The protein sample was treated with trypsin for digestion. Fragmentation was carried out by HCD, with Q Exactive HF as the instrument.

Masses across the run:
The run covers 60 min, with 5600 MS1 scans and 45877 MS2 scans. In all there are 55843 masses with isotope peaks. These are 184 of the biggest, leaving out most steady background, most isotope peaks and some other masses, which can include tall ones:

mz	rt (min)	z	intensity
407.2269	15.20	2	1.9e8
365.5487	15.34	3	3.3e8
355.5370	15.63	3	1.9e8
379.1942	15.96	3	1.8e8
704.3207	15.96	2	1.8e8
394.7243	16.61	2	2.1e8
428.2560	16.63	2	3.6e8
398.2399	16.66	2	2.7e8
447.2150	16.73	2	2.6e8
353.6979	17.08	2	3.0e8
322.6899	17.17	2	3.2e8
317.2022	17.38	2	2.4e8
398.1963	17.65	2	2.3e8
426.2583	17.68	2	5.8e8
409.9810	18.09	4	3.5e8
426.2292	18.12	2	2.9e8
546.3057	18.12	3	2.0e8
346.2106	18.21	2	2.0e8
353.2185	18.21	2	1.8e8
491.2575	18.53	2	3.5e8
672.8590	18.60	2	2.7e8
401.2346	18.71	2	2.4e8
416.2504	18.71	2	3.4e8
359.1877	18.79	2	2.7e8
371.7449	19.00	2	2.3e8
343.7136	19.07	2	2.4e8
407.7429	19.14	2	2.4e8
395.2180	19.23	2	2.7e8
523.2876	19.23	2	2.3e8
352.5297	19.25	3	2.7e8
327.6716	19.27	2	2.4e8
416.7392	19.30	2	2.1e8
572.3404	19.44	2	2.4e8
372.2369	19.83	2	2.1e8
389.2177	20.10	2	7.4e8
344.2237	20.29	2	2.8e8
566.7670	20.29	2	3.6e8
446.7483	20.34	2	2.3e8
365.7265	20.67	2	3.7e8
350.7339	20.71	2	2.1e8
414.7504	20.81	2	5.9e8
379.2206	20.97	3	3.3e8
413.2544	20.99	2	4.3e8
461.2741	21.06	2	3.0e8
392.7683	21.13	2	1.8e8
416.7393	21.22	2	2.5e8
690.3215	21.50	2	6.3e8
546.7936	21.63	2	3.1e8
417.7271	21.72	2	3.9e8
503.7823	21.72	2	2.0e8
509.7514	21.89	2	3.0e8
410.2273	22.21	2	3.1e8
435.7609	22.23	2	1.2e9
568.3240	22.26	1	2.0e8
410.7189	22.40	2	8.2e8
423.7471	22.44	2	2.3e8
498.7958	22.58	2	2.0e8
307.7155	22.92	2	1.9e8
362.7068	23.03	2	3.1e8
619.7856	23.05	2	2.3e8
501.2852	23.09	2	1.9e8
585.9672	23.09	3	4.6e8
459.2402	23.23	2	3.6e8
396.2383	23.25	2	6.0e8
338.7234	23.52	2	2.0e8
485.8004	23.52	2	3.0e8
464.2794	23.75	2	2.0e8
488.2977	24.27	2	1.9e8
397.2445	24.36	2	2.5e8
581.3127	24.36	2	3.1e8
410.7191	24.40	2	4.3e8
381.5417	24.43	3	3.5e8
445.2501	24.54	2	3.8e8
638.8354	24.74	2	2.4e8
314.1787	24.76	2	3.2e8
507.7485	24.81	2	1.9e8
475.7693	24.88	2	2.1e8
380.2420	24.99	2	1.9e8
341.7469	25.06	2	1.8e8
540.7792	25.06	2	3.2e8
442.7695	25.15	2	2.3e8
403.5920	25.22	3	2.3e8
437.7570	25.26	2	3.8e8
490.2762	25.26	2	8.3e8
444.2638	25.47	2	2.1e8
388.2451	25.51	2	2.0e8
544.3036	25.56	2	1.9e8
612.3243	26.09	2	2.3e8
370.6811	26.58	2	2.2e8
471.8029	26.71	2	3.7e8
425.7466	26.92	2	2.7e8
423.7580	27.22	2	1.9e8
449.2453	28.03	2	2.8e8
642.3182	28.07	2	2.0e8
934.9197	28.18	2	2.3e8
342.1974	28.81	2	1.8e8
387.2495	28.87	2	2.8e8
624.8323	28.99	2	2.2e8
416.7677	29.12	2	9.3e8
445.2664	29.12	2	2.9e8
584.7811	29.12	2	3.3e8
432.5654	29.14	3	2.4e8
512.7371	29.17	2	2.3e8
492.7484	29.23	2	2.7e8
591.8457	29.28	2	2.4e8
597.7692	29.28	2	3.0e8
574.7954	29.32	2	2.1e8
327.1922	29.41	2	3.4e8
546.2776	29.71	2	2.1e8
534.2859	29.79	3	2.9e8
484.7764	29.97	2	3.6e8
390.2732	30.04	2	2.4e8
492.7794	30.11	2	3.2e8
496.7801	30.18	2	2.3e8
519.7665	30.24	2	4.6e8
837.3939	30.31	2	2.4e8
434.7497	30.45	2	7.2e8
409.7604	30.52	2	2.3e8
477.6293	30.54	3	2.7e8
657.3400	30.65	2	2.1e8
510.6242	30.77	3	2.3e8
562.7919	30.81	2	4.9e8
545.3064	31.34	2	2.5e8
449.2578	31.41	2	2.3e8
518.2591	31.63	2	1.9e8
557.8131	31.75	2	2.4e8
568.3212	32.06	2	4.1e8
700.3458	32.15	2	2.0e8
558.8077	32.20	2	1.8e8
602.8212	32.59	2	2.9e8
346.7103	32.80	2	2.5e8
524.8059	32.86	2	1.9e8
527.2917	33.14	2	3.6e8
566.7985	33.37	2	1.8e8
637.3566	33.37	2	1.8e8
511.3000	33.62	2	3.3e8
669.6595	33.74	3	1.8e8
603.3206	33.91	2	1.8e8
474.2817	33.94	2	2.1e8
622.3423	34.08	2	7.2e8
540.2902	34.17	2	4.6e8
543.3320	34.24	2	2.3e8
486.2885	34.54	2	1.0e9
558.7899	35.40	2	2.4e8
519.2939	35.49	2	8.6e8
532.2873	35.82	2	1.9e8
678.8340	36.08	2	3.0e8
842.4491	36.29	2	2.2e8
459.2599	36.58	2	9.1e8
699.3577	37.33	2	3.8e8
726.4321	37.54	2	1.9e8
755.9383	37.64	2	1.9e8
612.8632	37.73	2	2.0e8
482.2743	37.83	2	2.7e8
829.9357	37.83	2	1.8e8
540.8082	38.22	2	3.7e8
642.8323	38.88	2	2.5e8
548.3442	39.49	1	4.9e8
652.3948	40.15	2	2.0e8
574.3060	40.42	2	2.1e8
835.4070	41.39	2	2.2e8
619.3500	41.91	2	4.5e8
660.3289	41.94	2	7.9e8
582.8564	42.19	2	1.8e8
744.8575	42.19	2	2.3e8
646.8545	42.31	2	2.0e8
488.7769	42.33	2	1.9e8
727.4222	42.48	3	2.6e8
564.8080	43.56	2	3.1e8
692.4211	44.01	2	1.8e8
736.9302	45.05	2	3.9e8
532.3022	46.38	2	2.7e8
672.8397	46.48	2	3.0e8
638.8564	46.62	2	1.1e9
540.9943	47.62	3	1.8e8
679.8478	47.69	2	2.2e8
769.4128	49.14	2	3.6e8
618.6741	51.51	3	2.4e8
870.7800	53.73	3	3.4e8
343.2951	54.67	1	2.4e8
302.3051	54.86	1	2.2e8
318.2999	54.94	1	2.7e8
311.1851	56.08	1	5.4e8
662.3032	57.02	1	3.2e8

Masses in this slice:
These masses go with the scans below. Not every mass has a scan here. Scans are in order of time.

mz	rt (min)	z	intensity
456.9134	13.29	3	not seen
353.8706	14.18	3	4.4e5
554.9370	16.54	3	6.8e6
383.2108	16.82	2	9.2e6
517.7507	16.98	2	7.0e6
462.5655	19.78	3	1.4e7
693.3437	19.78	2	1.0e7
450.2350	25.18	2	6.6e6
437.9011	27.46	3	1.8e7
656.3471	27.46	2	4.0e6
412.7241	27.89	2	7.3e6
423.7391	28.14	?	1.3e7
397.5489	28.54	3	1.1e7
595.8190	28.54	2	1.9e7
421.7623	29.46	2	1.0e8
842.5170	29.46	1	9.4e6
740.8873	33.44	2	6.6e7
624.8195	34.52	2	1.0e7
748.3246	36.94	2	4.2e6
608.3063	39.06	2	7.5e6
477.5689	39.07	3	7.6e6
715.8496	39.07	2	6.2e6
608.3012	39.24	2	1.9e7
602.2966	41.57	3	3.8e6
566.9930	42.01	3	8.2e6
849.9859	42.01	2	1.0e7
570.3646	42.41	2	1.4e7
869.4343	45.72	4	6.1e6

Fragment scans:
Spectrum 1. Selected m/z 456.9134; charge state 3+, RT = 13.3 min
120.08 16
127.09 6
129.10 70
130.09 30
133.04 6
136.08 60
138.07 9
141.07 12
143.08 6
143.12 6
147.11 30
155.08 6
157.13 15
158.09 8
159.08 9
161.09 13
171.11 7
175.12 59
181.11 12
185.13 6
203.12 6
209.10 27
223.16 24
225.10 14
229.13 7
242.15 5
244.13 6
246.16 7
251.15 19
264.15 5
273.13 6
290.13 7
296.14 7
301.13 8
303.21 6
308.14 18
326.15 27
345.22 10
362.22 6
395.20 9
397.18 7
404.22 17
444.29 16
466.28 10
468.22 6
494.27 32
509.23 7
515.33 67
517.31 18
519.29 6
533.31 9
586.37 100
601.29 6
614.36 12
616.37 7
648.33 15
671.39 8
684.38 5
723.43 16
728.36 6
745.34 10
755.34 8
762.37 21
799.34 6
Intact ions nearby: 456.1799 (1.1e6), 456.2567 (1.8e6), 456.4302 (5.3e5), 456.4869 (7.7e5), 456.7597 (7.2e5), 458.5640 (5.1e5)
Explained peaks: {"175.12": "y_1 +R", "303.21": "y_2 +K", "533.31": "y_4 +ET", "648.33": "y_5 +D", "762.37": "y_6 +N", "251.15": "b_2 +HI", "395.20": "b_4 +SG", "494.27": "b_5 +V", "158.09": "y_1-NH3", "745.34": "y_6-NH3", "223.16": "a_2", "466.28": "a_5", "244.13": "int(SGV)"}
Peptide call: HISGVINDETKR, probability 99%

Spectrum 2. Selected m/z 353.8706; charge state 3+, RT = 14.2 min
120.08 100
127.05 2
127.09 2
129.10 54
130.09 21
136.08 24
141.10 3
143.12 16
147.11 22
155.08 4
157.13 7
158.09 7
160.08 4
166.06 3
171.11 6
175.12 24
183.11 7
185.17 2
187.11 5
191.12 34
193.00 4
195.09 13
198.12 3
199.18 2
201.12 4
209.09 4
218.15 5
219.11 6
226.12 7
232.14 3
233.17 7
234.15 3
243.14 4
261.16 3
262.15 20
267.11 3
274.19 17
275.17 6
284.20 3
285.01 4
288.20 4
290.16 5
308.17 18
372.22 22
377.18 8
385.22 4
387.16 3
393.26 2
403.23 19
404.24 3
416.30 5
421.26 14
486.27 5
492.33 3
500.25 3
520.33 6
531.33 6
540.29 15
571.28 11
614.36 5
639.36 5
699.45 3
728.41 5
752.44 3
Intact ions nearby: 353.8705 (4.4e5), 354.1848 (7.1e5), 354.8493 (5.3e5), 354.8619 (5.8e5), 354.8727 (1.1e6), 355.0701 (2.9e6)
Explained peaks: {"147.11": "y_1 +K", "218.15": "y_2 +A", "275.17": "y_3 +G", "372.22": "y_4 +P", "486.27": "y_5 +N", "614.36": "y_6 +K", "728.41": "y_7 +N", "421.26": "y_8++ +L", "219.11": "b_2 +AF", "129.10": "y_1-H2O", "130.09": "y_1-NH3", "201.12": "y_2-NH3", "191.12": "a_2", "226.12": "int(PGA)", "120.08": "Imm-F"}
Peptide call: AFLNKNPGAK, probability 99%

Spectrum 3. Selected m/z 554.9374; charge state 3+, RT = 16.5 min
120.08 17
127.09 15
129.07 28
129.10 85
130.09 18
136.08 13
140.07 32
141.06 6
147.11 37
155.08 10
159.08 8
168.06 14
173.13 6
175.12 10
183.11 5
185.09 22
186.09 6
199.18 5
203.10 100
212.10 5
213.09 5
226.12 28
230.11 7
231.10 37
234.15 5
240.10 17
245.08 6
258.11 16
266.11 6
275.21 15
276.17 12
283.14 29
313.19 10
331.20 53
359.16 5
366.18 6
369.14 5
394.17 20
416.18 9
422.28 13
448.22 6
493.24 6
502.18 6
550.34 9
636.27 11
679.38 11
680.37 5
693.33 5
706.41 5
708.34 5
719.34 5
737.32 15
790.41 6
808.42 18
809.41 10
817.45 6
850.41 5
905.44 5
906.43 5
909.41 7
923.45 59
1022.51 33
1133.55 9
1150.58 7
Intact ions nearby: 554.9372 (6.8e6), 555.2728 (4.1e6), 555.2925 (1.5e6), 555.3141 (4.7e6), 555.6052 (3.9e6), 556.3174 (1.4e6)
Explained peaks: {"147.11": "y_1 +K", "275.21": "y_2 +K", "422.28": "y_3 +F", "550.34": "y_4 +Q", "679.38": "y_5 +E", "808.42": "y_6 +E", "923.45": "y_7 +D", "1022.51": "y_8 +V", "1150.58": "y_9 +Q", "231.10": "b_2 +TE", "359.16": "b_3 +Q", "416.18": "b_4 +G", "129.10": "y_1-H2O", "130.09": "y_1-NH3", "790.41": "y_6-H2O", "905.44": "y_7-H2O", "906.43": "y_7-NH3", "1133.55": "y_9-NH3", "708.34": "y_12-NH3++", "213.09": "b_2-H2O", "203.10": "a_2", "127.09": "int(GP-CO)", "155.08": "int(GP)", "186.09": "int(QG)", "226.12": "int(PQ)", "245.08": "int(DE)", "276.17": "int(FK)", "283.14": "int(QGP)", "502.18": "int(DEEQ)", "120.08": "Imm-F"}
Peptide call: TEQGPQVDEEQFKK, probability 99%
Likely also present: GAELTGSDMAR, charge 2, m/z 554.26; its peaks: b_2 129.07, y_1 175.12, b_3 258.11, y_6 636.27, y_7 737.32, y_8 850.41

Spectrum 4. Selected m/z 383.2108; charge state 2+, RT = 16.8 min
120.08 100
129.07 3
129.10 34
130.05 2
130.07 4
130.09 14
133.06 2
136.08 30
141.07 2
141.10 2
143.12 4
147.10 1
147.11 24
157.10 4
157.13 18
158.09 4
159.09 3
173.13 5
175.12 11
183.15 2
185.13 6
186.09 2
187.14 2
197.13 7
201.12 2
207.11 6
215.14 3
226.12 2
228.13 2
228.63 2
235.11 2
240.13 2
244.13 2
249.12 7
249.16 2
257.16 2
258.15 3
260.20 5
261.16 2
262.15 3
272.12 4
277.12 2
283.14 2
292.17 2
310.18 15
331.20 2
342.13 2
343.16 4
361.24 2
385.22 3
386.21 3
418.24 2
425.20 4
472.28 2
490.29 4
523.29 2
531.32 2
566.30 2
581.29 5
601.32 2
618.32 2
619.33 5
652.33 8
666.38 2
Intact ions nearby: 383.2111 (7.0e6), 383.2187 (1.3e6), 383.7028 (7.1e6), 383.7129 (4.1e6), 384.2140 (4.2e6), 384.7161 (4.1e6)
Explained peaks: {"147.11": "y_1 +K", "310.18": "y_2 +Y", "425.20": "y_3 +D", "581.29": "y_5 +GV", "652.33": "y_6 +A", "185.13": "b_2 +IA", "129.10": "y_1-H2O", "130.09": "y_1-NH3", "292.17": "y_2-H2O", "157.13": "a_2", "228.13": "int(AGV)", "272.12": "int(GVD)", "343.16": "int(AGVD)", "136.08": "Imm-Y"}
Peptide call: IAGVDYK, probability 98%

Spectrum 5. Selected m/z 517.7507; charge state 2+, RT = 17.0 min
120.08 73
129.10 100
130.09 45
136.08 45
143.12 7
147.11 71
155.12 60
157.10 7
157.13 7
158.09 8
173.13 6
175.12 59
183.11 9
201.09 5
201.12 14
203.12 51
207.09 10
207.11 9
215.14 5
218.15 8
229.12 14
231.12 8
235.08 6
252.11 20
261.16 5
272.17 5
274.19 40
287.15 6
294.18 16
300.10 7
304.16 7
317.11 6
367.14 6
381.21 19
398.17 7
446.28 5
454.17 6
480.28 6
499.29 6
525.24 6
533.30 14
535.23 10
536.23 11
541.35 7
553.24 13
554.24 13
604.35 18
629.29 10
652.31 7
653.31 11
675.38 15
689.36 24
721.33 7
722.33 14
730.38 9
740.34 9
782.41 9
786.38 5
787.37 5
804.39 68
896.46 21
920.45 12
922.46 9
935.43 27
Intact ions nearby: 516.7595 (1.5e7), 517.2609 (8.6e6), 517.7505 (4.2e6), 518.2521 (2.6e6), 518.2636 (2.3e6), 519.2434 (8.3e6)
Explained peaks: {"175.12": "y_1 +R", "304.16": "y_2 +E", "689.36": "y_6", "804.39": "y_7 +D", "935.43": "y_8 +M", "231.12": "b_2 +VM", "158.09": "y_1-NH3", "786.38": "y_7-H2O", "787.37": "y_7-NH3", "203.12": "a_2", "317.11": "int(DSN)"}
Peptide call: VMDSNALER, probability 50% or VMDSNAIER, probability 50%
The I/L forms fit the peaks equally well.
Likely also present: LDEAASSLAR, charge 2, m/z 516.77; its peaks: b_2 229.12, y_4 446.28, y_5 533.30, y_6 604.35, y_7 675.38

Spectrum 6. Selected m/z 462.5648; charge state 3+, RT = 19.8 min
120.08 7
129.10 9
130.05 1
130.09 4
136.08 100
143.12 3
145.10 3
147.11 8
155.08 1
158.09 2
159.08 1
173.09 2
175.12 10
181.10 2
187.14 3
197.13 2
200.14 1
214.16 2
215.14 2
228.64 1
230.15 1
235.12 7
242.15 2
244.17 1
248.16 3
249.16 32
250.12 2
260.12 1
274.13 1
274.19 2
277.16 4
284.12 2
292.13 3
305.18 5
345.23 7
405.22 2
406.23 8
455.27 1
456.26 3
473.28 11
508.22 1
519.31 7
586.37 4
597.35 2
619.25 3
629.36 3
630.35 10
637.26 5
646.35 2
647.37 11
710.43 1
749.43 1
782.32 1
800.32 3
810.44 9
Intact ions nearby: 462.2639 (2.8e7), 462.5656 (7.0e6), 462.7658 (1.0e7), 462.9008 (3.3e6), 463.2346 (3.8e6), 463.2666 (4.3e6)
Explained peaks: {"175.12": "y_1 +R", "274.19": "y_2 +V", "345.23": "y_3 +A", "473.28": "y_4 +Q", "586.37": "y_5 +L", "749.43": "y_6 +Y", "235.12": "b_2 +HP", "508.22": "b_5 +GES", "637.26": "b_6 +E", "800.32": "b_7 +Y", "158.09": "y_1-NH3", "455.27": "y_4-H2O", "456.26": "y_4-NH3", "274.13": "b_3-H2O", "619.25": "b_6-H2O", "782.32": "b_7-H2O", "155.08": "int(PG)", "214.16": "int(LQ-CO)", "242.15": "int(LQ)", "284.12": "int(PGE)", "136.08": "Imm-Y"}
Peptide call: HPGESEYLQAVR, probability 99%
Likely also present: LYQLTGTK, charge 2, m/z 462.26; its peaks: y_1 147.11, y_2 248.16, b_2 277.16, y_3 305.18, b_3 405.22, y_4 406.23, y_5 519.31, y_6 647.37, y_7 810.44

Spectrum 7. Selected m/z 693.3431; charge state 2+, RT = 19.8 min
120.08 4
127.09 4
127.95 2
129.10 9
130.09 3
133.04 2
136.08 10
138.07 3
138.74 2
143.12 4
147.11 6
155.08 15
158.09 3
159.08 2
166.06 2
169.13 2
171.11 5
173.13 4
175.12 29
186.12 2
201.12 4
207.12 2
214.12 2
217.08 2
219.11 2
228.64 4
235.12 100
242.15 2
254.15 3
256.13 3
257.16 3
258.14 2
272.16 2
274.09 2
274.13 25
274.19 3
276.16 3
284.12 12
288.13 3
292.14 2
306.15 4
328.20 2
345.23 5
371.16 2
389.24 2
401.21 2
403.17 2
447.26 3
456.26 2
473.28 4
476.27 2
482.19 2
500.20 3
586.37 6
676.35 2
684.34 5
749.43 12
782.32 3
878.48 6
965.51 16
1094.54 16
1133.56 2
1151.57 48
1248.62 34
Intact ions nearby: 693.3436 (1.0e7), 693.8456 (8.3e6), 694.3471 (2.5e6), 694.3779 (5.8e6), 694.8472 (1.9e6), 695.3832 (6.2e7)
The same neutral mass as scan 6, at another charge and at about the same time. Recurring here: scan 6's b_2, y_1, y_2, y_3, y_4, y_5 and y_6.
Explained peaks: {"175.12": "y_1 +R", "274.19": "y_2 +V", "345.23": "y_3 +A", "473.28": "y_4 +Q", "586.37": "y_5 +L", "749.43": "y_6 +Y", "878.48": "y_7 +E", "965.51": "y_8 +S", "1094.54": "y_9 +E", "1151.57": "y_10 +G", "1248.62": "y_11 +P", "235.12": "b_2 +HP", "292.14": "b_3 +G", "158.09": "y_1-NH3", "257.16": "y_2-NH3", "328.20": "y_3-NH3", "456.26": "y_4-NH3", "1133.56": "y_10-H2O", "274.13": "b_3-H2O", "403.17": "b_4-H2O", "782.32": "b_7-H2O", "207.12": "a_2", "684.34": "prec-H2O++", "127.09": "int(PG-CO)", "143.12": "int(AV-CO)", "155.08": "int(PG)", "171.11": "int(AV)", "217.08": "int(ES)", "242.15": "int(LQ)", "284.12": "int(PGE)", "371.16": "int(PGES)", "500.20": "int(PGESE)", "136.08": "Imm-Y"}
Peptide call: HPGESEYLQAVR, probability 99%

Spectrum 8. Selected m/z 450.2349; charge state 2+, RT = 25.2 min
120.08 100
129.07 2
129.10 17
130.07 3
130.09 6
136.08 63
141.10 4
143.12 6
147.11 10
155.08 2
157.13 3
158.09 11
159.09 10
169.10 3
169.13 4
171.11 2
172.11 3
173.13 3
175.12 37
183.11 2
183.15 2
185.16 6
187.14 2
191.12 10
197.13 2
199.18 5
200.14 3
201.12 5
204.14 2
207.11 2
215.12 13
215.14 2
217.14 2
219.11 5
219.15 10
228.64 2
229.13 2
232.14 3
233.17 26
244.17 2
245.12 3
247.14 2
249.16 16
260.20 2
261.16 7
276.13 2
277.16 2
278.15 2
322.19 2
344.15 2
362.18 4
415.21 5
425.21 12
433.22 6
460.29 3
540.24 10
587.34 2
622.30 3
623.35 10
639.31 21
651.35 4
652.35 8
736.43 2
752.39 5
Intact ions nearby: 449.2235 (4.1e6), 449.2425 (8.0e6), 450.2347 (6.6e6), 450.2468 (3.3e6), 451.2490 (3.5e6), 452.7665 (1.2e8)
Explained peaks: {"175.12": "y_1 +R", "425.21": "y_3 +YS", "540.24": "y_4 +D", "639.31": "y_5 +V", "752.39": "y_6 +L", "261.16": "b_2 +FL", "158.09": "y_1-NH3", "245.12": "y_2-NH3", "233.17": "a_2", "120.08": "Imm-F", "136.08": "Imm-Y"}
Peptide call: FLVDYSR, probability 98%

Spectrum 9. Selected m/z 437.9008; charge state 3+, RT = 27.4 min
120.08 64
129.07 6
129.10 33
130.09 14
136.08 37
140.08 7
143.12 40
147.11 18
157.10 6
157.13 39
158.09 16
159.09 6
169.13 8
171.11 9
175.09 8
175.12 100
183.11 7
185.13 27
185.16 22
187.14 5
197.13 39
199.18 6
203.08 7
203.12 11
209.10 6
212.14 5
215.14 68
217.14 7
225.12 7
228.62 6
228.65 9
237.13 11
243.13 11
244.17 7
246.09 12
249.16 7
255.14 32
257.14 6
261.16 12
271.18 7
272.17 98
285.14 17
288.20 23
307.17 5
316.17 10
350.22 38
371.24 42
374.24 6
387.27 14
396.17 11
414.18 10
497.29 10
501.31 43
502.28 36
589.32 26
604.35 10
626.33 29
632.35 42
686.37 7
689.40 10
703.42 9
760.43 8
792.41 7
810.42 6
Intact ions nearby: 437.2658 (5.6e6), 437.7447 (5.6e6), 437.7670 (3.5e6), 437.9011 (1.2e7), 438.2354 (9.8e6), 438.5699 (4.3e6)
Explained peaks: {"175.12": "y_1 +R", "272.17": "y_2 +P", "371.24": "y_3 +V", "502.28": "y_4 +M", "589.32": "y_5 +S", "686.37": "y_6 +P", "350.22": "b_3 +LVH", "497.29": "b_4 +F", "626.33": "b_5 +E", "810.42": "b_7 +PS", "158.09": "y_1-NH3", "255.14": "y_2-NH3", "792.41": "b_7-H2O", "185.16": "a_2", "169.13": "int(VP-CO)", "197.13": "int(VP)", "237.13": "int(VH)", "257.14": "int(HF-CO)", "285.14": "int(HF)", "396.17": "int(HFE-H2O)", "414.18": "int(HFE)", "120.08": "Imm-F"}
Peptide call: LVHFEPSMVPR, probability 99%

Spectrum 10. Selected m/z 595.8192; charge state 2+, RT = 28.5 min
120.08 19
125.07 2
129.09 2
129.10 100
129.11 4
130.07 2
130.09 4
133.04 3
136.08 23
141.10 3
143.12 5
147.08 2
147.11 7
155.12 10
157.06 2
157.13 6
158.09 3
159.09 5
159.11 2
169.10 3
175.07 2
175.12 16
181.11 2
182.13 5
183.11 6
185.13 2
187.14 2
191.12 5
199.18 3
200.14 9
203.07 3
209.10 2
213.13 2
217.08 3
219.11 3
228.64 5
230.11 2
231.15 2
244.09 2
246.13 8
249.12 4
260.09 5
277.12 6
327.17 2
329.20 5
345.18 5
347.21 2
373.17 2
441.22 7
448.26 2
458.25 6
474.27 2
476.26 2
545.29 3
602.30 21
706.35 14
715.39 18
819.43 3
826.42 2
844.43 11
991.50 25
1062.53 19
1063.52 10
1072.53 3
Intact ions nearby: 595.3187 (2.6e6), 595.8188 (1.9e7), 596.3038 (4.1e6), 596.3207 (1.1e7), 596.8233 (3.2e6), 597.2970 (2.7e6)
Explained peaks: {"175.12": "y_1 +R", "458.25": "y_3 +PW", "545.29": "y_4 +S", "602.30": "y_5 +G", "715.39": "y_6 +L", "844.43": "y_7 +E", "991.50": "y_8 +F", "1062.53": "y_9 +A", "200.14": "b_2 +KA", "347.21": "b_3 +F", "158.09": "y_1-NH3", "441.22": "y_3-NH3", "826.42": "y_7-H2O", "182.13": "b_2-H2O", "183.11": "b_2-NH3", "329.20": "b_3-H2O", "120.08": "Imm-F", "129.11": "Imm-R", "159.09": "Imm-W"}
Peptide call: KAFELGSPWR, probability 99%

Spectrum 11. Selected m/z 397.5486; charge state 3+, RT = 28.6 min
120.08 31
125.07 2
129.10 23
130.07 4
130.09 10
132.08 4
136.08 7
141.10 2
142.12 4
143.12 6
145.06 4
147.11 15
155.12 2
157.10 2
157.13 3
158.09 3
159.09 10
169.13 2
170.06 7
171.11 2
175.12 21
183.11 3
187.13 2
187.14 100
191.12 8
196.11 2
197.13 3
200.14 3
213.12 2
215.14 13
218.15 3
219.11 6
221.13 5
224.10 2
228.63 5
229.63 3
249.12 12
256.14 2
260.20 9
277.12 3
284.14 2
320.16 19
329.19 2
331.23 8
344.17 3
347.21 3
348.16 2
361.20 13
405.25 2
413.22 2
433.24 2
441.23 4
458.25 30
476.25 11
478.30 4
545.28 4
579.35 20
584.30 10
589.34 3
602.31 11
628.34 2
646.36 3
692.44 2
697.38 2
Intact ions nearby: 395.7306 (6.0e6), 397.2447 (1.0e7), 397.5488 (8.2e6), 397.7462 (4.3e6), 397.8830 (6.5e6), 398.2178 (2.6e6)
The same neutral mass as scan 10, at another charge and at about the same time. Shared peaks include scan 10's b_2, b_3, y_1, y_3, y_4 and y_5.
Explained peaks: {"175.12": "y_1 +R", "361.20": "y_2 +W", "458.25": "y_3 +P", "229.63": "y_3++", "545.28": "y_4 +S", "602.31": "y_5 +G", "200.14": "b_2 +KA", "347.21": "b_3 +F", "476.25": "b_4 +E", "589.34": "b_5 +L", "646.36": "b_6 +G", "158.09": "y_1-NH3", "344.17": "y_2-NH3", "441.23": "y_3-NH3", "584.30": "y_5-H2O", "697.38": "y_6-H2O", "183.11": "b_2-NH3", "329.19": "b_3-H2O", "628.34": "b_6-H2O", "348.16": "int(AFE)", "120.08": "Imm-F", "159.09": "Imm-W"}
Peptide call: KAFELGSPWR, probability 99%

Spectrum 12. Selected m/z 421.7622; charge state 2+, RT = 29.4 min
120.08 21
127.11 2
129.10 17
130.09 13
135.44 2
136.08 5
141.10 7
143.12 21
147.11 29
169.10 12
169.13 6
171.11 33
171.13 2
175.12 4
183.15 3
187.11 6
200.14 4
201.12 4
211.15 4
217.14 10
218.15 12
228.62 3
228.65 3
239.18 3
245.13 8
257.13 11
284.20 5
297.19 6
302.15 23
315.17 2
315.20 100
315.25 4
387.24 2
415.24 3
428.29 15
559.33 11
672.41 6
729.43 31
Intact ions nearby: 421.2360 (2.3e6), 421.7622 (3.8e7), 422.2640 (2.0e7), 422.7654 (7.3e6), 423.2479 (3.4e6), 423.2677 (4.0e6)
Explained peaks: {"147.11": "y_1 +K", "218.15": "y_2 +A", "315.20": "y_3 +P", "428.29": "y_4 +L", "559.33": "y_5 +M", "672.41": "y_6 +L", "729.43": "y_7 +G", "171.11": "b_2 +IG", "284.20": "b_3 +L", "415.24": "b_4 +M", "129.10": "y_1-H2O", "130.09": "y_1-NH3", "200.14": "y_2-H2O", "201.12": "y_2-NH3", "297.19": "y_3-H2O", "143.12": "a_2", "387.24": "a_4", "141.10": "int(PA-CO)", "169.10": "int(PA)", "183.15": "int(LP-CO)", "211.15": "int(LP)", "217.14": "int(LM-CO)", "245.13": "int(LM)", "302.15": "int(GLM)"}
Peptide call: IGLMLPAK, probability 99%

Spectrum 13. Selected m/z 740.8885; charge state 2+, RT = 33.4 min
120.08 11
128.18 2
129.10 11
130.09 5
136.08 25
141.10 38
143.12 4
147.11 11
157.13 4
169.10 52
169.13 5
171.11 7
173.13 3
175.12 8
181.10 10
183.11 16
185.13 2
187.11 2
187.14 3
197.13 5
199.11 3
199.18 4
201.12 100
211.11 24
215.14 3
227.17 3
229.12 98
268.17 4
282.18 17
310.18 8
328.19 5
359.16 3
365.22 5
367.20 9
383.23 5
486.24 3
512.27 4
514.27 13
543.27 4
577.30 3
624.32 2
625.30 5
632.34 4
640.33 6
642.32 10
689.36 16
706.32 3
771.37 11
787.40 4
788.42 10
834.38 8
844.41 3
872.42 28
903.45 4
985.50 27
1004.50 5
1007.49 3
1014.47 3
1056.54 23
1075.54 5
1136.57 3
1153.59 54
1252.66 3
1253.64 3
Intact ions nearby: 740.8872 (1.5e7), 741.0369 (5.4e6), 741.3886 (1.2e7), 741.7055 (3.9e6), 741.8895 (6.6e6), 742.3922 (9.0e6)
Explained peaks: {"147.11": "y_1 +K", "310.18": "y_2 +Y", "367.20": "y_3 +G", "514.27": "y_4 +F", "642.32": "y_5 +Q", "771.37": "y_6 +E", "872.42": "y_7 +T", "985.50": "y_8 +L", "1056.54": "y_9 +A", "1153.59": "y_10 +P", "577.30": "y_10++", "1252.66": "y_11 +V", "229.12": "b_2 +EV", "328.19": "b_3 +V", "129.10": "y_1-H2O", "130.09": "y_1-NH3", "625.30": "y_5-NH3", "1136.57": "y_10-NH3", "211.11": "b_2-H2O", "201.12": "a_2", "141.10": "int(PA-CO)", "157.13": "int(AL-CO)", "169.10": "int(PA)", "169.13": "int(VP-CO)", "185.13": "int(AL)", "187.14": "int(LT-CO)", "197.13": "int(VP)", "215.14": "int(LT)", "268.17": "int(VPA)", "282.18": "int(PAL)", "359.16": "int(TEQ)", "383.23": "int(PALT)", "512.27": "int(PALTE)", "640.33": "int(PALTEQ)", "120.08": "Imm-F", "136.08": "Imm-Y"}
Peptide call: EVVPALTEQFGYK, probability 99%

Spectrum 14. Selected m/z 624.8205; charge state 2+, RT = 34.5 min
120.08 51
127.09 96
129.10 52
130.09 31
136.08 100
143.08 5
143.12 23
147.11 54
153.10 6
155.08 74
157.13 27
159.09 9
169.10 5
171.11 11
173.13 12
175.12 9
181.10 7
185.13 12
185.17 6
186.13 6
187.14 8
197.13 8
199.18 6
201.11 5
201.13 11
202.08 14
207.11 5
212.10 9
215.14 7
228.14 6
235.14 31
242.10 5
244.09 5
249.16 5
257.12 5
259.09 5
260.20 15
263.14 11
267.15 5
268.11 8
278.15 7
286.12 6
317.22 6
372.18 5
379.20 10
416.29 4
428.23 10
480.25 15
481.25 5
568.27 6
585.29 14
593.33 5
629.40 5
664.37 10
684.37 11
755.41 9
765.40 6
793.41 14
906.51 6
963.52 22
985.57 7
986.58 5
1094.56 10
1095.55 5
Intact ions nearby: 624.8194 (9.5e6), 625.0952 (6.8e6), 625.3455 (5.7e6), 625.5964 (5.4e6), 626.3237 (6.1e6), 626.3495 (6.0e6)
Explained peaks: {"147.11": "y_1 +K", "278.15": "y_2 +M", "379.20": "y_3 +T", "480.25": "y_4 +T", "593.33": "y_5 +L", "664.37": "y_6 +A", "793.41": "y_7 +E", "906.51": "y_8 +L", "963.52": "y_9 +G", "1094.56": "y_10 +M", "155.08": "b_2 +GP", "286.12": "b_3 +M", "129.10": "y_1-H2O", "130.09": "y_1-NH3", "268.11": "b_3-H2O", "127.09": "a_2"}
Peptide call: GPMGLEALTTMK, probability 99%

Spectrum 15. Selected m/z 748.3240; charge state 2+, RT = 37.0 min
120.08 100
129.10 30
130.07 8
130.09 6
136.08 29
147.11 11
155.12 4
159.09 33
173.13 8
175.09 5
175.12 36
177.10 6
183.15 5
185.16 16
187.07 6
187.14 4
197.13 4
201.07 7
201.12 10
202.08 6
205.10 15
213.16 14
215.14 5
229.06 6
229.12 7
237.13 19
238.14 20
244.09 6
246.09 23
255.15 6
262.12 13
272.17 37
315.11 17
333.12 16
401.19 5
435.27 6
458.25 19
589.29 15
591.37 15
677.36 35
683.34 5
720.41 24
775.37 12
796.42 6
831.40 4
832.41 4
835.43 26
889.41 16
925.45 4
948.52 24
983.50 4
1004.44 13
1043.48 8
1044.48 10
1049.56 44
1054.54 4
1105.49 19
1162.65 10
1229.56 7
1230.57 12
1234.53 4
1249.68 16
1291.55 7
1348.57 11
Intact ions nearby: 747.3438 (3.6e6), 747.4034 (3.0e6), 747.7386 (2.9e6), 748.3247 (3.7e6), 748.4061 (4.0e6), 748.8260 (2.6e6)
Explained peaks: {"175.12": "y_1 +R", "272.17": "y_2 +P", "458.25": "y_3 +W", "589.29": "y_4 +M", "775.37": "y_5 +W", "889.41": "y_6 +N", "1004.44": "y_7 +D", "1105.49": "y_8 +T", "1234.53": "y_9 +E", "1291.55": "y_10 +G", "1348.57": "y_11 +G", "205.10": "b_2 +FG", "262.12": "b_3 +G", "255.15": "y_2-NH3", "177.10": "a_2", "244.09": "int(GGE)", "120.08": "Imm-F", "159.09": "Imm-W"}
Peptide call: FGGETDNWMWPR, probability 99%

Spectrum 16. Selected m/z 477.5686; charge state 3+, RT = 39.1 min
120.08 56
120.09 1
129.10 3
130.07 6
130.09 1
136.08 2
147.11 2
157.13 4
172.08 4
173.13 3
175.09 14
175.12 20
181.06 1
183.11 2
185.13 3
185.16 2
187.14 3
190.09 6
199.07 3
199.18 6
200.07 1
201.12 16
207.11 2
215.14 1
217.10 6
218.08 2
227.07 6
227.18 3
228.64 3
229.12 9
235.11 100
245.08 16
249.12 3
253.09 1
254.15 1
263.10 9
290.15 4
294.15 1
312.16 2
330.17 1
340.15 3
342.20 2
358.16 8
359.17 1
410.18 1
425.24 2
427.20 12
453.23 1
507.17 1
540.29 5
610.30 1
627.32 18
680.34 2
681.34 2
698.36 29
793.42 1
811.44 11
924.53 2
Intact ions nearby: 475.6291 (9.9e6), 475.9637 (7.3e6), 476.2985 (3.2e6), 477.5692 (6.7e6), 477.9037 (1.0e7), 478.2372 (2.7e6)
Explained peaks: {"175.12": "y_1 +R", "290.15": "y_2 +D", "427.20": "y_3 +H", "540.29": "y_4 +I", "627.32": "y_5 +S", "698.36": "y_6 +A", "811.44": "y_7 +L", "924.53": "y_8 +L", "263.10": "b_2 +DF", "507.17": "b_4 +ED", "410.18": "y_3-NH3", "610.30": "y_5-NH3", "680.34": "y_6-H2O", "681.34": "y_6-NH3", "235.11": "a_2", "157.13": "int(LA-CO)", "173.13": "int(SI-CO)", "183.11": "int(SI-H2O)", "185.13": "int(LA)", "199.18": "int(LL-CO)", "201.12": "int(SI)", "227.07": "int(ED-H2O)", "227.18": "int(LL)", "229.12": "int(DL)", "245.08": "int(ED)", "253.09": "int(HD)", "340.15": "int(EDL-H2O)", "342.20": "int(DLL)", "358.16": "int(EDL)", "120.08": "Imm-F"}
Peptide call: DFEDLLASIHDR, probability 99%

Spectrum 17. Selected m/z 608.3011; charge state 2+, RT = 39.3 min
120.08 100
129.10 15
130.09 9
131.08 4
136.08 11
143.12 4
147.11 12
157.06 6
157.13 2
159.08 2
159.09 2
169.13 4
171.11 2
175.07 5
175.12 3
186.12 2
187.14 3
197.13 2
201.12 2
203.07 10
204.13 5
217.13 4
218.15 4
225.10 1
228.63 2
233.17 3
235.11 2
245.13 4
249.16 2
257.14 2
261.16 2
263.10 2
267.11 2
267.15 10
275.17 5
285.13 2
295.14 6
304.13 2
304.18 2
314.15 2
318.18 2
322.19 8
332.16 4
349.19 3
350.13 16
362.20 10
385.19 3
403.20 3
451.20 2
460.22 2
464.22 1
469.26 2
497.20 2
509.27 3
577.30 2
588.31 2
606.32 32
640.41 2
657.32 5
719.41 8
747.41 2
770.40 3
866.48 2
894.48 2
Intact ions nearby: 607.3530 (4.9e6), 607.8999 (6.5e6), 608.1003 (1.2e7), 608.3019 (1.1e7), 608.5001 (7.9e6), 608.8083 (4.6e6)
Explained peaks: {"147.11": "y_1 +K", "204.13": "y_2 +G", "275.17": "y_3 +A", "362.20": "y_4 +S", "509.27": "y_5 +F", "606.32": "y_6 +P", "719.41": "y_7 +I", "866.48": "y_8 +F", "203.07": "b_2 +SD", "350.13": "b_3 +F", "497.20": "b_4 +F", "129.10": "y_1-H2O", "130.09": "y_1-NH3", "186.12": "y_2-H2O", "588.31": "y_6-H2O", "175.07": "a_2", "131.08": "int(SA-CO)", "159.08": "int(SA)", "217.13": "int(PF-CO)", "233.17": "int(FI-CO)", "235.11": "int(FS)", "245.13": "int(PF)", "261.16": "int(FI)", "263.10": "int(DF)", "267.15": "int(FF-CO)", "295.14": "int(FF)", "314.15": "int(PFS-H2O)", "332.16": "int(PFS)", "403.20": "int(PFSA)", "460.22": "int(PFSAG)", "120.08": "Imm-F"}
Peptide call: SDFFIPFSAGK, probability 90%

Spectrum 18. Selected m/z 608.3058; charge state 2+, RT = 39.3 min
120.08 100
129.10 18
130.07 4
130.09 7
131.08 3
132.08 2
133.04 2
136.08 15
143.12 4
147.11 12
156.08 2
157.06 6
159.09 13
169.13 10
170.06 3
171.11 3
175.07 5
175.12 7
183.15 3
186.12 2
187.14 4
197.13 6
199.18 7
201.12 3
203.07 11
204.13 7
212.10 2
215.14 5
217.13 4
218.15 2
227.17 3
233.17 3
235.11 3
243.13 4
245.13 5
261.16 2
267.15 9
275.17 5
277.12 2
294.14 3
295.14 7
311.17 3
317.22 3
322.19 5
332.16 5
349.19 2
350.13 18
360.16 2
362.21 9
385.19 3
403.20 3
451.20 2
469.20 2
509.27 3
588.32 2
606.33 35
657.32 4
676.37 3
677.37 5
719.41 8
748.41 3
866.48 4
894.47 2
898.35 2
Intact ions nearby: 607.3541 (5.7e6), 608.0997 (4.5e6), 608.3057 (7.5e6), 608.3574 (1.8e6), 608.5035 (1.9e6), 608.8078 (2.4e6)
The same precursor as scan 17 and at about the same time. Recurring here: that scan's y_1, y_2, y_3, y_4, y_5, y_6, y_7 and y_8.
Explained peaks: {"147.11": "y_1 +K", "204.13": "y_2 +G", "275.17": "y_3 +A", "362.21": "y_4 +S", "509.27": "y_5 +F", "606.33": "y_6 +P", "719.41": "y_7 +I", "866.48": "y_8 +F", "203.07": "b_2 +SD", "350.13": "b_3 +F", "129.10": "y_1-H2O", "130.09": "y_1-NH3", "186.12": "y_2-H2O", "588.32": "y_6-H2O", "175.07": "a_2", "217.13": "int(PF-CO)", "233.17": "int(FI-CO)", "235.11": "int(FS)", "245.13": "int(PF)", "261.16": "int(FI)", "267.15": "int(FF-CO)", "295.14": "int(FF)", "332.16": "int(PFS)", "403.20": "int(PFSA)", "120.08": "Imm-F"}
Peptide call: SDFFIPFSAGK, probability 99%

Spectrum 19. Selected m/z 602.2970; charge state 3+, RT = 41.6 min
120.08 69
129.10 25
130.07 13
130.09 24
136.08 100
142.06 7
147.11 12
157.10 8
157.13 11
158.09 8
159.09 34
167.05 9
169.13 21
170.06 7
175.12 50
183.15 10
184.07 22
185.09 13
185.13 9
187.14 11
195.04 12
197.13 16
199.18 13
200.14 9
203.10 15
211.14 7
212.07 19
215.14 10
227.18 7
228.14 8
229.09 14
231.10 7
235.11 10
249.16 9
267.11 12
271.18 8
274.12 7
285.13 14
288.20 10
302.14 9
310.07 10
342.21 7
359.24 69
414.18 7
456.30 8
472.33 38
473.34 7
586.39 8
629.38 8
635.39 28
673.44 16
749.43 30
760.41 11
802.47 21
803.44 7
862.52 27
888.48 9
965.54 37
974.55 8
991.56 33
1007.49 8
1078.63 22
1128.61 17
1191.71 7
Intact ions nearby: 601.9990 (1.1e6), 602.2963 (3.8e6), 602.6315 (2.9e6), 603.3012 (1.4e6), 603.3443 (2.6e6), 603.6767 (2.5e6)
Explained peaks: {"175.12": "y_1 +R", "288.20": "y_2 +L", "359.24": "y_3 +A", "472.33": "y_4 +I", "635.39": "y_5 +Y", "749.43": "y_6 +N", "862.52": "y_7 +L", "991.56": "y_8 +E", "1128.61": "y_9 +H", "229.09": "b_2 +NN", "158.09": "y_1-NH3", "271.18": "y_2-NH3", "342.21": "y_3-NH3", "212.07": "b_2-NH3", "157.13": "int(IA-CO)", "185.13": "int(IA)", "200.14": "int(LN-CO)", "228.14": "int(LN)", "267.11": "int(HE)", "285.13": "int(FH)", "414.18": "int(FHE)", "120.08": "Imm-F", "136.08": "Imm-Y", "159.09": "Imm-W"}
Peptide call: NNDWFHELNYIALR, probability 99%

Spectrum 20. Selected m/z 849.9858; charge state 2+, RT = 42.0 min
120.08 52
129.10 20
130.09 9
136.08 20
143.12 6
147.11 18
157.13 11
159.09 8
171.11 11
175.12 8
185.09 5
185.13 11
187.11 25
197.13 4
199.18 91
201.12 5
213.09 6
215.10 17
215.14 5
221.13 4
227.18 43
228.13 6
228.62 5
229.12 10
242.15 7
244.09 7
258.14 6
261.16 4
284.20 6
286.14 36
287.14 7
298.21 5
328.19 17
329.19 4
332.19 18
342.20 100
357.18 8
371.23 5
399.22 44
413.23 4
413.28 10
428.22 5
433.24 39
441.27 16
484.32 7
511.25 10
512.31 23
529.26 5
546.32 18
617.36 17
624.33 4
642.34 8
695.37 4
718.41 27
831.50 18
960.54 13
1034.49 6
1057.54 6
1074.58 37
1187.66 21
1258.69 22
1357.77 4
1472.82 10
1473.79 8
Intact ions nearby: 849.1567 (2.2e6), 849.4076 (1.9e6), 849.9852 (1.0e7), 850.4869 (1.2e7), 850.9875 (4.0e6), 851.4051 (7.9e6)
Explained peaks: {"147.11": "y_1 +K", "332.19": "y_3 +GQ", "433.24": "y_4 +T", "546.32": "y_5 +I", "617.36": "y_6 +A", "718.41": "y_7 +T", "831.50": "y_8 +L", "960.54": "y_9 +E", "1074.58": "y_10 +N", "1187.66": "y_11 +I", "1258.69": "y_12 +A", "1357.77": "y_13 +V", "227.18": "b_2 +II", "342.20": "b_3 +D", "441.27": "b_4 +V", "512.31": "b_5 +A", "129.10": "y_1-H2O", "130.09": "y_1-NH3", "258.14": "y_2-NH3", "1057.54": "y_10-NH3", "199.18": "a_2", "413.28": "a_4", "484.32": "a_5", "143.12": "int(VA-CO)", "157.13": "int(AI-CO)", "171.11": "int(VA)", "185.13": "int(AI)", "187.11": "int(DV-CO)", "197.13": "int(LT-H2O)", "201.12": "int(ID-CO)", "215.10": "int(DV)", "215.14": "int(LT)", "228.13": "int(IN)", "229.12": "int(ID)", "244.09": "int(NE)", "284.20": "int(VAI)", "286.14": "int(DVA)", "328.19": "int(IDV)", "357.18": "int(INE)", "399.22": "int(IDVA)", "428.22": "int(AINE)"}
Peptide call: IIDVAINELTAITGQK, probability 99%

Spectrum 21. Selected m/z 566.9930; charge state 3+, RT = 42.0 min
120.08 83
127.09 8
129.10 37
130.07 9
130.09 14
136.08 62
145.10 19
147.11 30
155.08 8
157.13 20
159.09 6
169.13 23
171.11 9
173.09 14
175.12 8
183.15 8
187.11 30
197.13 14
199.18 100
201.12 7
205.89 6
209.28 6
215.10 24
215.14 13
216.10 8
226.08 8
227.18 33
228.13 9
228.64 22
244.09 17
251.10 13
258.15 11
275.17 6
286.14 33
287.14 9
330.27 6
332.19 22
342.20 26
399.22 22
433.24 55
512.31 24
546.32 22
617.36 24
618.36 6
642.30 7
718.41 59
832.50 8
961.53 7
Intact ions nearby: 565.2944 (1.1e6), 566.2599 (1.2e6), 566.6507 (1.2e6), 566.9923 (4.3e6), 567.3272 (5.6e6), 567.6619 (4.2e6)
The same neutral mass as scan 20, at another charge and at about the same time. Recurring here: scan 20's b_3, b_5, y_1, y_3, y_4, y_5, y_6 and y_7.
Explained peaks: {"147.11": "y_1 +K", "275.17": "y_2 +Q", "332.19": "y_3 +G", "433.24": "y_4 +T", "546.32": "y_5 +I", "617.36": "y_6 +A", "718.41": "y_7 +T", "227.18": "b_2 +II", "342.20": "b_3 +D", "512.31": "b_5 +VA", "129.10": "y_1-H2O", "130.09": "y_1-NH3", "258.15": "y_2-NH3", "199.18": "a_2", "145.10": "int(TA-CO)", "155.08": "int(TA-H2O)", "171.11": "int(VA)", "173.09": "int(TA)", "187.11": "int(DV-CO)", "197.13": "int(LT-H2O)", "215.10": "int(DV)", "215.14": "int(LT)", "226.08": "int(NE-H2O)", "228.13": "int(IN)", "244.09": "int(NE)", "286.14": "int(DVA)", "287.14": "int(TGQ)", "399.22": "int(IDVA)"}
Peptide call: IIDVAINELTAITGQK, probability 99%

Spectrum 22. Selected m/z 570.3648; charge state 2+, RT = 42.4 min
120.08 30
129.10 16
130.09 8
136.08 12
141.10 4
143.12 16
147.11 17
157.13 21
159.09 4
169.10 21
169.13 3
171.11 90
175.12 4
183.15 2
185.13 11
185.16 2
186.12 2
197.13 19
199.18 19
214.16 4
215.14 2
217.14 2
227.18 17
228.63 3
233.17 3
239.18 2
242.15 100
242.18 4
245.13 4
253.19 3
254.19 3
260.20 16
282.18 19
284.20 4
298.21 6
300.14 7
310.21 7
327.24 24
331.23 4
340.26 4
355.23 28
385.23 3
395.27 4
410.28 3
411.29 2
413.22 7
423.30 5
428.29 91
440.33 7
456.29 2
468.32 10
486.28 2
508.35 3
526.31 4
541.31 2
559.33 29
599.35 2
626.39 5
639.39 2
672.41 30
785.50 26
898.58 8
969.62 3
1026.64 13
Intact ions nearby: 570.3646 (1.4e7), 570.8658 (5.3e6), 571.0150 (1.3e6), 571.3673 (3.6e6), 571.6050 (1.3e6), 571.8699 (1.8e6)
Explained peaks: {"147.11": "y_1 +K", "260.20": "y_2 +L", "331.23": "y_3 +A", "428.29": "y_4 +P", "559.33": "y_5 +M", "672.41": "y_6 +L", "785.50": "y_7 +L", "898.58": "y_8 +L", "969.62": "y_9 +A", "1026.64": "y_10 +G", "171.11": "b_2 +IG", "242.15": "b_3 +A", "355.23": "b_4 +L", "468.32": "b_5 +L", "129.10": "y_1-H2O", "130.09": "y_1-NH3", "242.18": "y_2-H2O", "410.28": "y_4-H2O", "143.12": "a_2", "214.16": "a_3", "327.24": "a_4", "440.33": "a_5", "141.10": "int(PA-CO)", "157.13": "int(AL-CO)", "169.10": "int(PA)", "185.13": "int(AL)", "199.18": "int(LL-CO)", "217.14": "int(LM-CO)", "227.18": "int(LL)", "245.13": "int(LM)", "282.18": "int(PAL)", "298.21": "int(ALL)", "300.14": "int(MPA)", "340.26": "int(LLL)", "411.29": "int(ALLL)", "413.22": "int(LMPA)"}
Peptide call: IGALLLMPALK, probability 99%

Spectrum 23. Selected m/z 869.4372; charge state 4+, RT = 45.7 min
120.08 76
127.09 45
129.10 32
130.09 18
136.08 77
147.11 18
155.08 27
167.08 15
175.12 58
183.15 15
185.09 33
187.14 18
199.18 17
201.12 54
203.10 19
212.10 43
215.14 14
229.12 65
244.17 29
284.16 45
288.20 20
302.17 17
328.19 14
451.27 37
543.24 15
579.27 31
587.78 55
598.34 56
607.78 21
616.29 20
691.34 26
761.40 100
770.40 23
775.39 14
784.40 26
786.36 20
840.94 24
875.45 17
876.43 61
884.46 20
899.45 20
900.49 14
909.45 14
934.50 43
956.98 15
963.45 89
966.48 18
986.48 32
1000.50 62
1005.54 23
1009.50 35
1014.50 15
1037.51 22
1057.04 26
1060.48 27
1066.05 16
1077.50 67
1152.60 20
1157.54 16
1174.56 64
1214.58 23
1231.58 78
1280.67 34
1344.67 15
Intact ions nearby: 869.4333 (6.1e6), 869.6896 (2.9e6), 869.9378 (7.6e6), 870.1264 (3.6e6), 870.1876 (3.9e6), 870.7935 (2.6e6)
Explained peaks: {"175.12": "y_1 +R", "288.20": "y_2 +I", "451.27": "y_3 +Y", "598.34": "y_4 +F", "761.40": "y_5 +Y", "876.43": "y_6 +D", "963.45": "y_7 +S", "1077.50": "y_8 +N", "1174.56": "y_9 +P", "587.78": "y_9++", "1231.58": "y_10 +G", "616.29": "y_10++", "1344.67": "y_11 +L", "229.12": "b_2 +VE", "543.24": "b_5 +AQD", "786.36": "b_7 +KD", "899.45": "b_8 +L", "986.48": "b_9 +S", "784.40": "b_14++", "840.94": "b_15++ +I", "884.46": "b_16++ +S", "1009.50": "b_18++ +YS", "1066.05": "b_19++ +L", "1060.48": "y_8-NH3", "1157.54": "y_9-NH3", "579.27": "y_9-NH3++", "607.78": "y_10-NH3++", "1014.50": "y_17-NH3++", "775.39": "b_14-H2O++", "875.45": "b_16-H2O++", "956.98": "b_17-H2O++", "1000.50": "b_18-H2O++", "1057.04": "b_19-H2O++", "201.12": "a_2", "127.09": "int(GP-CO)", "155.08": "int(GP)", "167.08": "int(SP-H2O)", "185.09": "int(SP)", "212.10": "int(PN)", "120.08": "Imm-F", "136.08": "Imm-Y"}
Peptide call: VEAQDKDLSPLFSHISYSLLGPNSDYFYIR, probability 99%

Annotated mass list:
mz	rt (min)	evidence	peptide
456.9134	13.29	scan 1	HISGVINDETKR
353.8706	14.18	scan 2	AFLNKNPGAK
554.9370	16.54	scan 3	TEQGPQVDEEQFKK
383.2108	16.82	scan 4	IAGVDYK
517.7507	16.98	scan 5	VMDSNALER (I or L uncertain)
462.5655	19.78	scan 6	HPGESEYLQAVR
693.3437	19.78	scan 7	HPGESEYLQAVR
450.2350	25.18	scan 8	FLVDYSR
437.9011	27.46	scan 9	LVHFEPSMVPR
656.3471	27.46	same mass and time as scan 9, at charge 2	LVHFEPSMVPR
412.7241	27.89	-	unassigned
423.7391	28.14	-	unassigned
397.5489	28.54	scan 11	KAFELGSPWR
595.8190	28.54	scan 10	KAFELGSPWR
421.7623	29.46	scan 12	IGLMLPAK
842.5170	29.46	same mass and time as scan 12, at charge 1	IGLMLPAK
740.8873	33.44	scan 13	EVVPALTEQFGYK
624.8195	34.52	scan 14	GPMGLEALTTMK
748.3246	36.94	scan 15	FGGETDNWMWPR
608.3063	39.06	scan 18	SDFFIPFSAGK
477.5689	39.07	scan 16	DFEDLLASIHDR
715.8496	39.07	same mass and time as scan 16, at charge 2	DFEDLLASIHDR
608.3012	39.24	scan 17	SDFFIPFSAGK
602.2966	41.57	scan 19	NNDWFHELNYIALR
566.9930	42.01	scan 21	IIDVAINELTAITGQK
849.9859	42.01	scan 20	IIDVAINELTAITGQK
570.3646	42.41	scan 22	IGALLLMPALK
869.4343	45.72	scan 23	VEAQDKDLSPLFSHISYSLLGPNSDYFYIR